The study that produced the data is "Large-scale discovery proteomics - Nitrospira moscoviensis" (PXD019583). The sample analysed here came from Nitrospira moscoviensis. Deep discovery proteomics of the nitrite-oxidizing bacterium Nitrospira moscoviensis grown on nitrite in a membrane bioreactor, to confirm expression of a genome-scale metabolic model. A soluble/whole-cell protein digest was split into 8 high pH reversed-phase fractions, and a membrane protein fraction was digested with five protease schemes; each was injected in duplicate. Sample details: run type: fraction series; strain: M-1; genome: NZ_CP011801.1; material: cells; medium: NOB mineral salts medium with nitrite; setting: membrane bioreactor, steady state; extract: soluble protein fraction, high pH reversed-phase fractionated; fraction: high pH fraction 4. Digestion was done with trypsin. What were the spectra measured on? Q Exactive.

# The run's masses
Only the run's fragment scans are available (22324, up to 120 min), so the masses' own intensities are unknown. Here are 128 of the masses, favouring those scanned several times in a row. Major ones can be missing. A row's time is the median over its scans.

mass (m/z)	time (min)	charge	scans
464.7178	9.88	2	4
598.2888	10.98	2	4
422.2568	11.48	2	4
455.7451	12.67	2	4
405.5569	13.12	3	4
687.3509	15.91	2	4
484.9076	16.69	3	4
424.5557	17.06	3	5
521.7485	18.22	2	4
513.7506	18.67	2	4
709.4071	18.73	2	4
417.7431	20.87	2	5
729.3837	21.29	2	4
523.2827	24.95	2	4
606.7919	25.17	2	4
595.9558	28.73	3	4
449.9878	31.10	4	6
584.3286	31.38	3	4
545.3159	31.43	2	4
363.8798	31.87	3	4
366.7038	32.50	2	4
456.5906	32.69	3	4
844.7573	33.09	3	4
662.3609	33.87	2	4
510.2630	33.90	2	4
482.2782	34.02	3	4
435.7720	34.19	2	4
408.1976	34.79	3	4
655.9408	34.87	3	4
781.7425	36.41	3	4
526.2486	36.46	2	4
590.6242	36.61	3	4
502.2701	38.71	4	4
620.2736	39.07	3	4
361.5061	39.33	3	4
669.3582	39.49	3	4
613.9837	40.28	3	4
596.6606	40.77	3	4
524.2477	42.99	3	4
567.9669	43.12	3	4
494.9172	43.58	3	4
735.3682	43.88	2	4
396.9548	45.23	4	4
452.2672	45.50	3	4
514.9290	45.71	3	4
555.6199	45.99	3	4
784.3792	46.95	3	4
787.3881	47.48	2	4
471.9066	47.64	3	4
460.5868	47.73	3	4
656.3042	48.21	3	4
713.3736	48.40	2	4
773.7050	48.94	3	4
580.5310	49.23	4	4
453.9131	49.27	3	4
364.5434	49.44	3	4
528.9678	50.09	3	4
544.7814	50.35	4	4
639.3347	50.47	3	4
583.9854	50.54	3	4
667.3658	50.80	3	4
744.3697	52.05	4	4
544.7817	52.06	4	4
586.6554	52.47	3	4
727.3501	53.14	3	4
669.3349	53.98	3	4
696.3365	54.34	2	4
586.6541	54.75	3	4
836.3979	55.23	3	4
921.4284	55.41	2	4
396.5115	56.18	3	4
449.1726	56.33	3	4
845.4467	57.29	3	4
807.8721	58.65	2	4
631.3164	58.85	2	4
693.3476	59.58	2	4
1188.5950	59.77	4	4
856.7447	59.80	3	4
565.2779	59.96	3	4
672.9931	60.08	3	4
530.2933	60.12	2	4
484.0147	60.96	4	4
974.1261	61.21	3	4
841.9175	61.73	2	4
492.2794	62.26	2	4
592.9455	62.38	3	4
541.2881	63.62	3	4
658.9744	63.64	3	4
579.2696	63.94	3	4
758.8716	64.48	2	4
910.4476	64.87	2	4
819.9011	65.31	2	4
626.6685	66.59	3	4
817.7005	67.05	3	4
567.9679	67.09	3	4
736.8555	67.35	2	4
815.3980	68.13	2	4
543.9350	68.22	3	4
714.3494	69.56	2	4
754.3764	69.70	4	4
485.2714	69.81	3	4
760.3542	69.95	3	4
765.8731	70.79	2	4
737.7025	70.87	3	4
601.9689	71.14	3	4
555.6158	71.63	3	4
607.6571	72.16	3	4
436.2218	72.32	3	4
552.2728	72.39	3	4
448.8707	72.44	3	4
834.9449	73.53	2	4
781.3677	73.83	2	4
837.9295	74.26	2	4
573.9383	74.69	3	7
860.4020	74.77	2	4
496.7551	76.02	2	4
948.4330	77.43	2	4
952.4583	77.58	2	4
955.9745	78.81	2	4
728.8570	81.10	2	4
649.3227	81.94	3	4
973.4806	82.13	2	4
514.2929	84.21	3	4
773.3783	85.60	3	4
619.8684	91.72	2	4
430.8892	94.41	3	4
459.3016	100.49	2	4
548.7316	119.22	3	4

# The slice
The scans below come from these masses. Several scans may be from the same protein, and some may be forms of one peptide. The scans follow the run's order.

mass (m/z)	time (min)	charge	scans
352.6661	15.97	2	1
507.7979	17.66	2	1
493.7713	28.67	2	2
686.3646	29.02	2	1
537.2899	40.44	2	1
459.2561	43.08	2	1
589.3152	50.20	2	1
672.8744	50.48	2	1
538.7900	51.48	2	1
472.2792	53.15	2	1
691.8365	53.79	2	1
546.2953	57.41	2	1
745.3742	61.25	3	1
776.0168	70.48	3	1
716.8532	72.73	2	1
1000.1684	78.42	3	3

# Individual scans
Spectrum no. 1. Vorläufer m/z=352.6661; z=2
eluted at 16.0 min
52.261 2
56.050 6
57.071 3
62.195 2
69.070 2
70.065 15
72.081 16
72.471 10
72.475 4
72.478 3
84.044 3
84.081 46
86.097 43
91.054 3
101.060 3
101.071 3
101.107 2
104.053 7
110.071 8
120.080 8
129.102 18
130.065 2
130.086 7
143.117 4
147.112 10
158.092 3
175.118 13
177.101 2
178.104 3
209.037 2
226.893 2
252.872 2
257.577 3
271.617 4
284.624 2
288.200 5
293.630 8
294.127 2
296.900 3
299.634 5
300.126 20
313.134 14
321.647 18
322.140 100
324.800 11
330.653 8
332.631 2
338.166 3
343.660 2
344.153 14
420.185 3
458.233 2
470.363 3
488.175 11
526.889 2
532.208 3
Annotation: nothing assigned
Likeliest peptide: none found

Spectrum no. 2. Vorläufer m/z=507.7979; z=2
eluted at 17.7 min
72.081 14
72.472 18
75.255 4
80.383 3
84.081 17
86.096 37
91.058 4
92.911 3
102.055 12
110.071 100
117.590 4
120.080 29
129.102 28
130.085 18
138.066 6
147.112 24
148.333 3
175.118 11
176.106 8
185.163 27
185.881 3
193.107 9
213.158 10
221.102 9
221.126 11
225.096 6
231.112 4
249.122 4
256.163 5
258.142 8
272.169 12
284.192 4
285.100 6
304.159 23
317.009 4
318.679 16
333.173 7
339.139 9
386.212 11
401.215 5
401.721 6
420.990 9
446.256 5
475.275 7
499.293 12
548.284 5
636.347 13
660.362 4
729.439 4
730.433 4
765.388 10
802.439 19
Annotation:
y1 +R: 175.118
y2 +E: 304.159
y5 +LKD: 660.362
y7 +AA: 802.439
y7^2: 401.721
b2 +VI: 213.158
b3 +A: 284.192
a2: 185.163
internal-IAA: 256.163
Imm-V: 72.081
Imm-K-NH3: 84.081
Imm-L/I: 86.096
Imm-E: 102.055
Likeliest peptide: VIAALKDER
ID confidence: 0.98
Protein: HEAT repeat domain-containing protein (NITMOv2_4500, A0A0K2GJ22)

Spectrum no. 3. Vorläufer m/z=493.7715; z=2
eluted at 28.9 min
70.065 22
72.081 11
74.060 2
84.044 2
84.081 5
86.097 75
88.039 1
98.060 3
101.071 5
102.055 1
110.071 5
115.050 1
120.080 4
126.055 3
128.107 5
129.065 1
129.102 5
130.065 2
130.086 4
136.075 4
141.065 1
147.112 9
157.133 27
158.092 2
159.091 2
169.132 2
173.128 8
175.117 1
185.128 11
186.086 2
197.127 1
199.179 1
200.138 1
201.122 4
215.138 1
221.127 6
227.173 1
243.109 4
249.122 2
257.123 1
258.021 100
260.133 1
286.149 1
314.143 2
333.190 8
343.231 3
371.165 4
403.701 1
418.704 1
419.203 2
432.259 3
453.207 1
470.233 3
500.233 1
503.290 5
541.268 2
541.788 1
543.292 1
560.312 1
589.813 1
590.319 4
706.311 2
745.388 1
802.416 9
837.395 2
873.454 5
Annotation:
y1 +K: 147.112
y2 +W: 333.190
y3 +V: 432.259
y4 +Q: 560.312
y6 +GQ: 745.388
y7 +G: 802.416
y8 +A: 873.454
b2 +LA: 185.128
y1-H2O: 129.102
y1-NH3: 130.086
y4-NH3: 543.292
a2: 157.133
internal-GG: 115.050
internal-AG: 129.065
internal-GQ-CO: 158.092
internal-GQ: 186.086
internal-GGQ: 243.109
internal-QQ: 257.123
internal-GQQ: 314.143
internal-GGQQ: 371.165
Imm-V: 72.081
Imm-Q-NH3: 84.044
Imm-K-NH3: 84.081
Imm-L/I: 86.097
Imm-Q: 101.071
Imm-W: 159.091
Likeliest peptide: LAGGQQVWK
ID confidence: 0.99
Protein: Corrinoid adenosyltransferase (yvqK, A0A0K2GBC6)

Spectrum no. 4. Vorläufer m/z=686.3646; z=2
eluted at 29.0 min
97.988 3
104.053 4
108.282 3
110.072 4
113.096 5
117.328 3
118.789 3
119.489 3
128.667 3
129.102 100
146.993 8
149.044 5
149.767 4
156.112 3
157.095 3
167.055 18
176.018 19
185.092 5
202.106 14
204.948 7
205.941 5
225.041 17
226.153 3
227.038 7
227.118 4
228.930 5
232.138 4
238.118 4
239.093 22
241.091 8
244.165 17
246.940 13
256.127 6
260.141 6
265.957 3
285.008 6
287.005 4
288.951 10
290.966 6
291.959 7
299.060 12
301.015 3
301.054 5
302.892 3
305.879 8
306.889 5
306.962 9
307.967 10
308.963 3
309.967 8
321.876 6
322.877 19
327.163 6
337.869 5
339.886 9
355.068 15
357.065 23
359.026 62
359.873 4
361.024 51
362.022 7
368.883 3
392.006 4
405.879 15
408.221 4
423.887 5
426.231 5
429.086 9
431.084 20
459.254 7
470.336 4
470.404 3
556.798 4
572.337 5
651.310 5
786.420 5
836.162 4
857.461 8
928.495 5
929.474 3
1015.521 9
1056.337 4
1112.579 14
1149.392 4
Annotation:
y2 +PK: 244.165
y4 +SQ: 459.254
y5 +L: 572.337
y8 +AVD: 857.461
y9 +A: 928.495
y11 +PS: 1112.579
y11^2: 556.798
b2 +MK: 260.141
y1-H2O: 129.102
y2-H2O: 226.153
Imm-M: 104.053
Likeliest peptide: MKPSAAVDLSQPK
ID confidence: 0.90
Protein: Replicative DNA helicase (dnaC, A0A0K2GGT0)

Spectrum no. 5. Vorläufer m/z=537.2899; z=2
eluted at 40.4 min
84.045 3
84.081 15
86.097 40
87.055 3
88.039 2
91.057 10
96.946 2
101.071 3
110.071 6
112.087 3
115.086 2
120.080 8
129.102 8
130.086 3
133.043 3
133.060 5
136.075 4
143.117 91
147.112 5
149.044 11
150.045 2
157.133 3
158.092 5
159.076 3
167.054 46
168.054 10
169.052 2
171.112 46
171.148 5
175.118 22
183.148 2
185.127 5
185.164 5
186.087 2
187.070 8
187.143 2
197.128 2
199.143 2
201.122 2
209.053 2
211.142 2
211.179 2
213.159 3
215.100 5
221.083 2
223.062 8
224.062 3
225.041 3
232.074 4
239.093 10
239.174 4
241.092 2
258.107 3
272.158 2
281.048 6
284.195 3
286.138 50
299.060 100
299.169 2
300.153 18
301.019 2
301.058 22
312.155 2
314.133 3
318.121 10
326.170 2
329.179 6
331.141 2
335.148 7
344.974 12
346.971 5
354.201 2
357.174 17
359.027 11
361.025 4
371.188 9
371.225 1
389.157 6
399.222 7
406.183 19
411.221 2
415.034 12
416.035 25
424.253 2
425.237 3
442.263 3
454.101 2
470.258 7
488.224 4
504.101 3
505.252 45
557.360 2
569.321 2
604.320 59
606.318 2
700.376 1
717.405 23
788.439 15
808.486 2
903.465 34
Annotation:
y1 +R: 175.118
y2 +C[Carbamidomethyl]: 335.148
y3 +A: 406.183
y4 +V: 505.252
y5 +V: 604.320
y6 +L: 717.405
y7 +A: 788.439
y8 +D: 903.465
b2 +AV: 171.112
b3 +D: 286.138
b4 +A: 357.174
b5 +L: 470.258
b6 +V: 569.321
y1-NH3: 158.092
y2-NH3: 318.121
y3-NH3: 389.157
y4-NH3: 488.224
y6-NH3: 700.376
a2: 143.117
a4: 329.179
a5: 442.263
internal-AL-CO: 157.133
internal-DA-CO: 159.076
internal-VV-CO: 171.148
internal-AL: 185.127
internal-LV-CO: 185.164
internal-DA: 187.070
internal-VV: 199.143
internal-LV: 213.159
internal-VD: 215.100
internal-AC[Carbamidomethyl]: 232.074
internal-ALV: 284.195
internal-DAL: 300.153
internal-VAC[Carbamidomethyl]: 331.141
internal-VDAL: 399.222
Imm-L/I: 86.097
Imm-D: 88.039
Imm-R-NH3: 112.087
Imm-C(cam): 133.043
Likeliest peptide: AVDALVVAC[Carbamidomethyl]R
ID confidence: 0.99
Protein: HEAT repeat domain-containing protein (NITMOv2_4500, A0A0K2GJ22)

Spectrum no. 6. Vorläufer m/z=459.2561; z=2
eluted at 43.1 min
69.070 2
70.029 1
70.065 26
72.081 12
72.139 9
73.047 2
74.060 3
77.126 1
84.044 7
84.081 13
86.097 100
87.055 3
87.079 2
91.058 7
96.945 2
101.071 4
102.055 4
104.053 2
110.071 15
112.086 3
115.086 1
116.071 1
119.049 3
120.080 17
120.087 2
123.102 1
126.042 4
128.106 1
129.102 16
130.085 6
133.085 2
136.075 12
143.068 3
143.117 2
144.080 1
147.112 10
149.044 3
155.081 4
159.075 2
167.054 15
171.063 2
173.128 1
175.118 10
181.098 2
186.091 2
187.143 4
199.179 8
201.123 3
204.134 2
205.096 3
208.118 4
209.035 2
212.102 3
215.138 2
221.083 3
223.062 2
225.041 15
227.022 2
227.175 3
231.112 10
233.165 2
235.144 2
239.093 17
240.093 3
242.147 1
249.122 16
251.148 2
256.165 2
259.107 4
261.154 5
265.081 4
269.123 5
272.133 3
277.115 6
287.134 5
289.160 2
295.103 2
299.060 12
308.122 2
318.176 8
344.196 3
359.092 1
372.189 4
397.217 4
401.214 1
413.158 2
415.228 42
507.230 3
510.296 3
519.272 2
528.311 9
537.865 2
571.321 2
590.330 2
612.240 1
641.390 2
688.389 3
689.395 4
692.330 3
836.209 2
Annotation:
y1 +K: 147.112
y2 +G: 204.134
y3 +G: 261.154
y4 +G: 318.176
y5 +P: 415.228
y5^2: 208.118
y6 +L: 528.311
y7 +I: 641.390
b2 +EF: 277.115
y1-H2O: 129.102
y1-NH3: 130.085
b2-H2O: 259.107
b3-H2O: 372.189
a1: 102.055
a2: 249.122
internal-PG: 155.081
internal-IL-CO: 199.179
internal-PGG: 212.102
internal-IL: 227.175
internal-PGGG: 269.123
Imm-P: 70.065
Imm-E-H2O: 84.044
Imm-K-NH3: 84.081
Imm-L/I: 86.097
Imm-F: 120.080
Likeliest peptide: EFILPGGGK
ID confidence: 0.99
Protein: Corrinoid adenosyltransferase (yvqK, A0A0K2GBC6)

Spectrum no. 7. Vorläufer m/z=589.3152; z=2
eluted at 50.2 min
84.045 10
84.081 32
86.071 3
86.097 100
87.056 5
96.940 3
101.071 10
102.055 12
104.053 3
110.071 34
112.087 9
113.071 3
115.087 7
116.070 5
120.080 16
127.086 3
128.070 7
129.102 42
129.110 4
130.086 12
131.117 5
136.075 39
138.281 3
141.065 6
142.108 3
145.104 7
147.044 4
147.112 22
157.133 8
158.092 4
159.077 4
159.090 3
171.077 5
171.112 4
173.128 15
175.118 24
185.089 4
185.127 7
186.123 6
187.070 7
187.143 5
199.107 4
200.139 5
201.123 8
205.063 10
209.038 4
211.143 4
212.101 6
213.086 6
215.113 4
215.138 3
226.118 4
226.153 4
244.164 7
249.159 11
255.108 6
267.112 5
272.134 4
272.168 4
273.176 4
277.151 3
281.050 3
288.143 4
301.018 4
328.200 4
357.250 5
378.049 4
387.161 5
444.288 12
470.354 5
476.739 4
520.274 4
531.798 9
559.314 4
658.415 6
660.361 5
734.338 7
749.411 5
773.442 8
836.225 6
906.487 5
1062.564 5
Annotation:
y1 +R: 175.118
y4 +VLG: 444.288
y5 +D: 559.314
y6 +T: 660.361
y8 +FV: 906.487
y9^2 +R: 531.798
b2 +DR: 272.134
b6: 734.338
y1-NH3: 158.092
y2-NH3: 215.113
y3-NH3: 328.200
b2-NH3: 255.108
Imm-L/I: 86.097
Imm-R-NH3: 112.087
Imm-F: 120.080
Imm-R: 129.110
Likeliest peptide: DRFVTDVLGR
ID confidence: 0.99
Protein: DUF1722 domain-containing protein (NITMOv2_0145, A0A0K2G6M9)

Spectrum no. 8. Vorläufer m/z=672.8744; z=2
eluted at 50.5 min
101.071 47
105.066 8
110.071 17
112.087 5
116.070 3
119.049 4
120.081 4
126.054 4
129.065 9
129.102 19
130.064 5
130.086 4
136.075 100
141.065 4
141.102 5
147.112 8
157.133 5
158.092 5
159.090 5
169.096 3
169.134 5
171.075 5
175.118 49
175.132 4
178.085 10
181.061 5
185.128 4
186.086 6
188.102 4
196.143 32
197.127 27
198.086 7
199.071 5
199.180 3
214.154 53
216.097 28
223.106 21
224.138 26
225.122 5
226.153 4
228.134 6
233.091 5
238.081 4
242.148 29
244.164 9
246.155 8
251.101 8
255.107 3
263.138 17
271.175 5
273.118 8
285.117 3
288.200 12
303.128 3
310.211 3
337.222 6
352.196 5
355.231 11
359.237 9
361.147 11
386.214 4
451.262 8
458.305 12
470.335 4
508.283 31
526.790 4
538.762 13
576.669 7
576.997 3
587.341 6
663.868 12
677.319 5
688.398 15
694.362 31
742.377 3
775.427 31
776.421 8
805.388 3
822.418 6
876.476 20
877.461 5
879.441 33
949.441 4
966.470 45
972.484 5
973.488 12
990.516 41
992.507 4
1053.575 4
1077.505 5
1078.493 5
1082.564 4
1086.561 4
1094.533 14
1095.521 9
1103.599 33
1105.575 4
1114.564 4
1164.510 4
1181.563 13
Annotation:
y1 +R: 175.118
y2 +A: 246.155
y3 +L: 359.237
y4 +V: 458.305
y5 +E: 587.341
y6 +T: 688.398
y7 +S: 775.427
y8 +T: 876.476
y9 +N: 990.516
y10 +I: 1103.599
b2 +QL: 242.148
b3 +I: 355.231
y1-NH3: 158.092
y9-NH3: 973.488
b2-H2O: 224.138
b2-NH3: 225.122
b3-H2O: 337.222
b4-H2O: 451.262
b10-NH3: 1082.564
a1: 101.071
a2: 214.154
prec-H2O^2: 663.868
internal-NTS-H2O: 285.117
internal-NTS: 303.128
Imm-R-NH3: 112.087
Likeliest peptide: QLINTSTEVLAR
ID confidence: 0.99
Protein: Replicative DNA helicase (dnaC, A0A0K2GGT0)

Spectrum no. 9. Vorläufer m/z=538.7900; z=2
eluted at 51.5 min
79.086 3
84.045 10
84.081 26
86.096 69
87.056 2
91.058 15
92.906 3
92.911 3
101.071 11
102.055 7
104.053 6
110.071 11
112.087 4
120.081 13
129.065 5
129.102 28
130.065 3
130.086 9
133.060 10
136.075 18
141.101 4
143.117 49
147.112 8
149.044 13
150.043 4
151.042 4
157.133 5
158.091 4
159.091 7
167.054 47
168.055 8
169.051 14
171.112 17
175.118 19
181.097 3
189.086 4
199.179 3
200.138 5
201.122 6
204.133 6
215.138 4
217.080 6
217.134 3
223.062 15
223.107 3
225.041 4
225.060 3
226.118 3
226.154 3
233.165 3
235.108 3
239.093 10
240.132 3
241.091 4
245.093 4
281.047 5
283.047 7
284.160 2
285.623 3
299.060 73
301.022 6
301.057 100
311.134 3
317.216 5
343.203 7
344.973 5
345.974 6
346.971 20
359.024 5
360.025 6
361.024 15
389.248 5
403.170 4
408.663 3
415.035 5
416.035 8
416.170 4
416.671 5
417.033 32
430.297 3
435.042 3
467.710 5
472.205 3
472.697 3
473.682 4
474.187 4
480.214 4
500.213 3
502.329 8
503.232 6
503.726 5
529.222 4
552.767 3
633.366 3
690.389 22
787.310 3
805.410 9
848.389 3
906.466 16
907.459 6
Annotation:
y1 +R: 175.118
y3 +TL: 389.248
y4 +I: 502.329
y5 +M: 633.366
y6 +G: 690.389
y7 +D: 805.410
y8 +T: 906.466
b2 +AV: 171.112
y1-NH3: 158.091
a2: 143.117
Imm-L/I: 86.096
Imm-M: 104.053
Imm-R-NH3: 112.087
Likeliest peptide: AVTDGMITLR
ID confidence: 0.99
Protein: General secretion pathway protein E (gspE, A0A0K2GFM8)

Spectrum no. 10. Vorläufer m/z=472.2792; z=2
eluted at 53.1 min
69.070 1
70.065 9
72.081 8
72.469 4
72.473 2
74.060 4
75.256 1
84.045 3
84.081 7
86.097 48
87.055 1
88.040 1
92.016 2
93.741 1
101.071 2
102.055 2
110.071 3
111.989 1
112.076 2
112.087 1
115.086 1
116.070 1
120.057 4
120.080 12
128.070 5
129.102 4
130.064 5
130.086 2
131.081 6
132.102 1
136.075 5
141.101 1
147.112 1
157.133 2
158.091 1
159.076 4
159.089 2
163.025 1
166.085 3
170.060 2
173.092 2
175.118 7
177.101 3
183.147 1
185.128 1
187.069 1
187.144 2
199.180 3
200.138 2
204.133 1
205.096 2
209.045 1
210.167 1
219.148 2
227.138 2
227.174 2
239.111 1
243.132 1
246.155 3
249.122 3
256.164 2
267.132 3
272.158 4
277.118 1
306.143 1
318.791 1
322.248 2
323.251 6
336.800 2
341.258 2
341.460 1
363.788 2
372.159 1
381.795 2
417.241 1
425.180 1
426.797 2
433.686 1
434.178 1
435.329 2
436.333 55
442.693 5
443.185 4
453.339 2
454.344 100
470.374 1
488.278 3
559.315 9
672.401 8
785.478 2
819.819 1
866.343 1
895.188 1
Annotation:
y1 +R: 175.118
y3 +LE: 417.241
y4 +A: 488.278
y5 +A: 559.315
y6 +L: 672.401
y7 +I: 785.478
b2 +SA: 159.076
b3 +I: 272.158
y1-NH3: 158.091
a2: 131.081
internal-LAA: 256.164
Imm-E-H2O: 84.045
Imm-L/I: 86.097
Imm-E: 102.055
Imm-R-NH3: 112.087
Likeliest peptide: SAILAALER
ID confidence: 0.99
Protein: General secretion pathway protein E (gspE, A0A0K2GFM8)

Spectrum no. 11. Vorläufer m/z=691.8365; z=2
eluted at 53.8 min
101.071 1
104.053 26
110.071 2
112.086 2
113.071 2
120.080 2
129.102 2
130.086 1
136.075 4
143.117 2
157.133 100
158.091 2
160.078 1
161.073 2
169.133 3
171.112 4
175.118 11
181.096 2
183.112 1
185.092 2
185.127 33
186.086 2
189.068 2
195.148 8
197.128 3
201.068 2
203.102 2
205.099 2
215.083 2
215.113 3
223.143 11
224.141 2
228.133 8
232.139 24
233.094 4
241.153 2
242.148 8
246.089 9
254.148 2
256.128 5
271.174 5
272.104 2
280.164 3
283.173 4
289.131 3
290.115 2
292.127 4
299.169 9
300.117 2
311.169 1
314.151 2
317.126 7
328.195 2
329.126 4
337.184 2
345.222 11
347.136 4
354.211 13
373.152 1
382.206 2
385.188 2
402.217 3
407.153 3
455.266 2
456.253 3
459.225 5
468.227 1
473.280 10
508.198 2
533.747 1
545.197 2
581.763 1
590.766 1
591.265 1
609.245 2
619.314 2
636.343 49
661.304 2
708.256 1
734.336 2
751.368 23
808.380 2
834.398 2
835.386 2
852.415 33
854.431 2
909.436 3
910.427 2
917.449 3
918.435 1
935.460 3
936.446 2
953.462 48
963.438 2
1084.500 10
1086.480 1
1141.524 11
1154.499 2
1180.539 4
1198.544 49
Annotation:
y1 +R: 175.118
y2 +G: 232.139
y3 +I: 345.222
y4 +Q: 473.280
y5 +Y: 636.343
y6 +D: 751.368
y7 +T: 852.415
y8 +T: 953.462
y9 +M: 1084.500
y10 +G: 1141.524
y11 +G: 1198.544
b2 +AL: 185.127
b3 +G: 242.148
b4 +G: 299.169
y1-NH3: 158.091
y2-NH3: 215.113
y3-NH3: 328.195
y4-H2O: 455.266
y4-NH3: 456.253
y5-NH3: 619.314
y6-NH3: 734.336
y7-H2O: 834.398
y7-NH3: 835.386
y8-H2O: 935.460
y8-H2O^2: 468.227
y9-H2O^2: 533.747
y11-H2O: 1180.539
y11-H2O^2: 590.766
y11-NH3^2: 591.265
b3-H2O: 224.141
a2: 157.133
a4: 271.174
internal-LG-CO: 143.117
internal-GM-CO: 161.073
internal-LG: 171.112
internal-TT-H2O: 185.092
internal-GM: 189.068
internal-TT: 203.102
internal-MT-CO: 205.099
internal-MT-H2O: 215.083
internal-LGG: 228.133
internal-MT: 233.094
internal-GGM: 246.089
internal-GMT-H2O: 272.104
internal-GMT: 290.115
internal-YQ: 292.127
internal-GGMT: 347.136
internal-DYQ: 407.153
internal-TDYQ: 508.198
Imm-Q: 101.071
Imm-M: 104.053
Imm-R-NH3: 112.086
Imm-Y: 136.075
Likeliest peptide: ALGGMTTDYQIGR
ID confidence: 0.99
Protein: HEAT repeat domain-containing protein (NITMOv2_4500, A0A0K2GJ22)

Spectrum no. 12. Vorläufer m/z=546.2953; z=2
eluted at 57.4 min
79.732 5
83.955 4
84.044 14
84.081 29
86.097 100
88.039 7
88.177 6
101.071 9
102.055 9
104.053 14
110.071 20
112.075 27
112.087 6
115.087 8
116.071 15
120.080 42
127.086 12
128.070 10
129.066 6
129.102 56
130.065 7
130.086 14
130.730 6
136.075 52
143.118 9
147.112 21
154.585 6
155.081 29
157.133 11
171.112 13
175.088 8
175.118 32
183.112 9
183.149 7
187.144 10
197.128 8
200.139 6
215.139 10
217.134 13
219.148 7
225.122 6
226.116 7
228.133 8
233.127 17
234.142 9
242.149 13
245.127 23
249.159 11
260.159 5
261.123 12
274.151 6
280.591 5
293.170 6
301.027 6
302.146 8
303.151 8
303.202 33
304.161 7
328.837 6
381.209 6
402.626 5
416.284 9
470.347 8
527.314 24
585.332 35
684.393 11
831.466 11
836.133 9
Annotation:
y1 +R: 175.118
y2 +E: 304.161
y5 +PIA: 585.332
y5^2: 293.170
y6 +V: 684.393
y7 +F: 831.466
b2 +YP: 261.123
a2: 233.127
Imm-E-H2O: 84.044
Imm-L/I: 86.097
Imm-E: 102.055
Imm-R-NH3: 112.087
Imm-F: 120.080
Imm-Y: 136.075
Likeliest peptide: YPFVPIAER
ID confidence: 0.98
Protein: General secretion pathway protein E (gspE, A0A0K2GFM8)

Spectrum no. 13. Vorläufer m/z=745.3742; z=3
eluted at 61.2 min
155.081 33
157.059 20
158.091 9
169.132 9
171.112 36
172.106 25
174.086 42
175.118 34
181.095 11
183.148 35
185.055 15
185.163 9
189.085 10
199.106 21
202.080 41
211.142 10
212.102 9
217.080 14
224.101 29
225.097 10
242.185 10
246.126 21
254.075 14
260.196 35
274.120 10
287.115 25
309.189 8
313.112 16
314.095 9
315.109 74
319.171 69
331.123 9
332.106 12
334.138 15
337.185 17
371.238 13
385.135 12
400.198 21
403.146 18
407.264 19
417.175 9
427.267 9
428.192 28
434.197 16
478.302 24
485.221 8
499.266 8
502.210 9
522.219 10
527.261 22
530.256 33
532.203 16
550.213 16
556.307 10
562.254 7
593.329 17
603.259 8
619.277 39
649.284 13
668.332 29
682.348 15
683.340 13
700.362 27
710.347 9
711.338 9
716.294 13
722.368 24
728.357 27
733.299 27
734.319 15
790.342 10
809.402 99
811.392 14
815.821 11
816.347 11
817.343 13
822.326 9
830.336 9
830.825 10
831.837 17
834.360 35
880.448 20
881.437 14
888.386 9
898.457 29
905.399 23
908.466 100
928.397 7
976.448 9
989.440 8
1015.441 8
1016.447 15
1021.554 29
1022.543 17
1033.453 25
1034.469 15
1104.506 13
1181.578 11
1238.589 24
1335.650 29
Annotation:
y2 +IK: 260.196
y3 +F: 407.264
y4 +A: 478.302
y5 +D: 593.329
y6 +E: 722.368
y7 +S: 809.402
y8 +V: 908.466
y9 +I: 1021.554
y10 +C[Carbamidomethyl]: 1181.578
y11 +G: 1238.589
y12 +P: 1335.650
y12^2: 668.332
b2 +GI: 171.112
b4 +KQ: 427.267
b5 +E: 556.307
b7 +GS: 700.362
b9 +PT: 898.457
y2-H2O: 242.185
y13-NH3^2: 710.347
b7-H2O: 682.348
b7-NH3: 683.340
b9-H2O: 880.448
b9-NH3: 881.437
internal-SED-H2O: 314.095
internal-PGC[Carbamidomethyl]: 315.109
internal-SED: 332.106
internal-DAF: 334.138
internal-SEDA: 403.146
internal-PGC[Carbamidomethyl]I: 428.192
internal-PGC[Carbamidomethyl]IV: 527.261
Likeliest peptide: GIKQEGSPTPGC[Carbamidomethyl]IVSEDAFIK picked at isotope +1
ID confidence: 0.99
Protein: HEAT repeat domain-containing protein (NITMOv2_4500, A0A0K2GJ22)

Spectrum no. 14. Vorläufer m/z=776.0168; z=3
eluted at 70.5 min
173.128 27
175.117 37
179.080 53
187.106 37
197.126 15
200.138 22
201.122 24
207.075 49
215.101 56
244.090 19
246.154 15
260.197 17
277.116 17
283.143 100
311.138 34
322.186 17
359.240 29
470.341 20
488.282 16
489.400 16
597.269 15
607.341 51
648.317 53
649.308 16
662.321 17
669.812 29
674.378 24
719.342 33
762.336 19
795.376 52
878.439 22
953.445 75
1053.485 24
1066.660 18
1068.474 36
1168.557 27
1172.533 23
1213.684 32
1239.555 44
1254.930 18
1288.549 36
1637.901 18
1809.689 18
Annotation:
y1 +R: 175.117
y2 +A: 246.154
y3 +L: 359.240
y4 +E: 488.282
y5 +C[Carbamidomethyl]: 648.317
y6 +F: 795.376
y8 +GT: 953.445
y9 +D: 1068.474
y11 +GY: 1288.549
b2 +YF: 311.138
a2: 283.143
Likeliest peptide: YFENEKNIGYDGTFC[Carbamidomethyl]ELAR
ID confidence: 0.99
Protein: Glycosyltransferase 2-like domain-containing protein (NITMOv2_3506, A0A0K2GG16)

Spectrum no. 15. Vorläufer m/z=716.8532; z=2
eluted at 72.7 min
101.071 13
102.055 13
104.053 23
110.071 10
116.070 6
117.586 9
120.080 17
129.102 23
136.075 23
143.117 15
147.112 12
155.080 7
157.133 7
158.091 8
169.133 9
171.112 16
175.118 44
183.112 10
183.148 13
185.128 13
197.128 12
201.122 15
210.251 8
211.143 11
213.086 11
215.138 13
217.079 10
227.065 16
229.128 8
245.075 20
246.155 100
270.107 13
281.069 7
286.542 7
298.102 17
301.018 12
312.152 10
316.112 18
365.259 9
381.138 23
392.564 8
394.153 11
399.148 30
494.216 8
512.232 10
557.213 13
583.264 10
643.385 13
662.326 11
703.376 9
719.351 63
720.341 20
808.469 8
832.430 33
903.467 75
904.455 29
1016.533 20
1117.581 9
Annotation:
y1 +R: 175.118
y2 +A: 246.155
y6: 662.326
y7 +G: 719.351
y8 +L: 832.430
y9 +A: 903.467
b2 +ED: 245.075
b3 +A: 316.112
y1-NH3: 158.091
y2-NH3: 229.128
b2-H2O: 227.065
b3-H2O: 298.102
b4-H2O: 399.148
b5-H2O: 512.232
b6-H2O: 583.264
a1: 102.055
a2: 217.079
internal-LG-CO: 143.117
internal-IA-CO: 157.133
internal-LG: 171.112
internal-IA: 185.128
internal-TI-H2O: 197.128
internal-TI: 215.138
Imm-M: 104.053
Likeliest peptide: EDATIALGMIGDAR
ID confidence: 0.99
Protein: HEAT repeat domain-containing protein (NITMOv2_4500, A0A0K2GJ22)

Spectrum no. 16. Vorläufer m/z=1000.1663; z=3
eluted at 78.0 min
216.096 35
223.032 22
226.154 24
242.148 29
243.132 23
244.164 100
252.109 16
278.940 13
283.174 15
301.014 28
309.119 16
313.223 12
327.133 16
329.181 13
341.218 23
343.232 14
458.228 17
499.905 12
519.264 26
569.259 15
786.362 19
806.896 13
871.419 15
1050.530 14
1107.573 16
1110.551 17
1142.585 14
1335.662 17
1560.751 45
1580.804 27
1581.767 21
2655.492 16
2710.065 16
Annotation: nothing assigned
Likeliest peptide: unidentified
A peptide near this m/z would explain some peaks: AGSLEEQAIGPIHNPIEMAETHETVVPK, 3+, precursor 999.83. Ions: b3 216.096, y2 244.164, b4 329.181, y3 343.232, b8 786.362, y14 1580.804

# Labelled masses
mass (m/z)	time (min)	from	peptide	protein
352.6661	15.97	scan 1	unknown	-
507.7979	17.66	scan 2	VIAALKDER	HEAT repeat domain-containing protein (A0A0K2GJ22)
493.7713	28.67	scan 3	LAGGQQVWK	yvqK
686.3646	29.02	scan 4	MKPSAAVDLSQPK	dnaC
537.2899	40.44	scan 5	AVDALVVAC[Carbamidomethyl]R	HEAT repeat domain-containing protein (A0A0K2GJ22)
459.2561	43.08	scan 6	EFILPGGGK	yvqK
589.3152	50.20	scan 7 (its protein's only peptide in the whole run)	DRFVTDVLGR	DUF1722 domain-containing protein (A0A0K2G6M9) (rests on one peptide)
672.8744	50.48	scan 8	QLINTSTEVLAR	dnaC
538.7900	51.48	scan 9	AVTDGMITLR	gspE
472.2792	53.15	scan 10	SAILAALER	gspE
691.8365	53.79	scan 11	ALGGMTTDYQIGR	HEAT repeat domain-containing protein (A0A0K2GJ22)
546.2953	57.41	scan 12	YPFVPIAER	gspE
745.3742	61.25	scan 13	GIKQEGSPTPGC[Carbamidomethyl]IVSEDAFIK picked at isotope +1	HEAT repeat domain-containing protein (A0A0K2GJ22)
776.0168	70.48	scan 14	YFENEKNIGYDGTFC[Carbamidomethyl]ELAR	Glycosyltransferase 2-like domain-containing protein (A0A0K2GG16)
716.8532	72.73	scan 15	EDATIALGMIGDAR	HEAT repeat domain-containing protein (A0A0K2GJ22)
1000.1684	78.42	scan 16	unknown	-

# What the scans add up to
- Scans 2, 5, 11, 13 and 15: 5 peptides of HEAT repeat domain-containing protein (NITMOv2_4500, A0A0K2GJ22). These scans cover residues 100-108, 127-136, 210-222, 247-260 and 302-322 of its 454 residues.
- Scans 3 and 6: 2 peptides of Corrinoid adenosyltransferase (yvqK, A0A0K2GBC6). These scans cover residues 18-26 and 120-128 of its 198 residues.
- Scans 4 and 8: 2 peptides of Replicative DNA helicase (dnaC, A0A0K2GGT0). These scans cover residues 17-29 and 138-149 of its 466 residues.
- Scans 9, 10 and 12: 3 peptides of General secretion pathway protein E (gspE, A0A0K2GFM8). These scans cover residues 90-98, 134-142 and 539-548 of its 574 residues.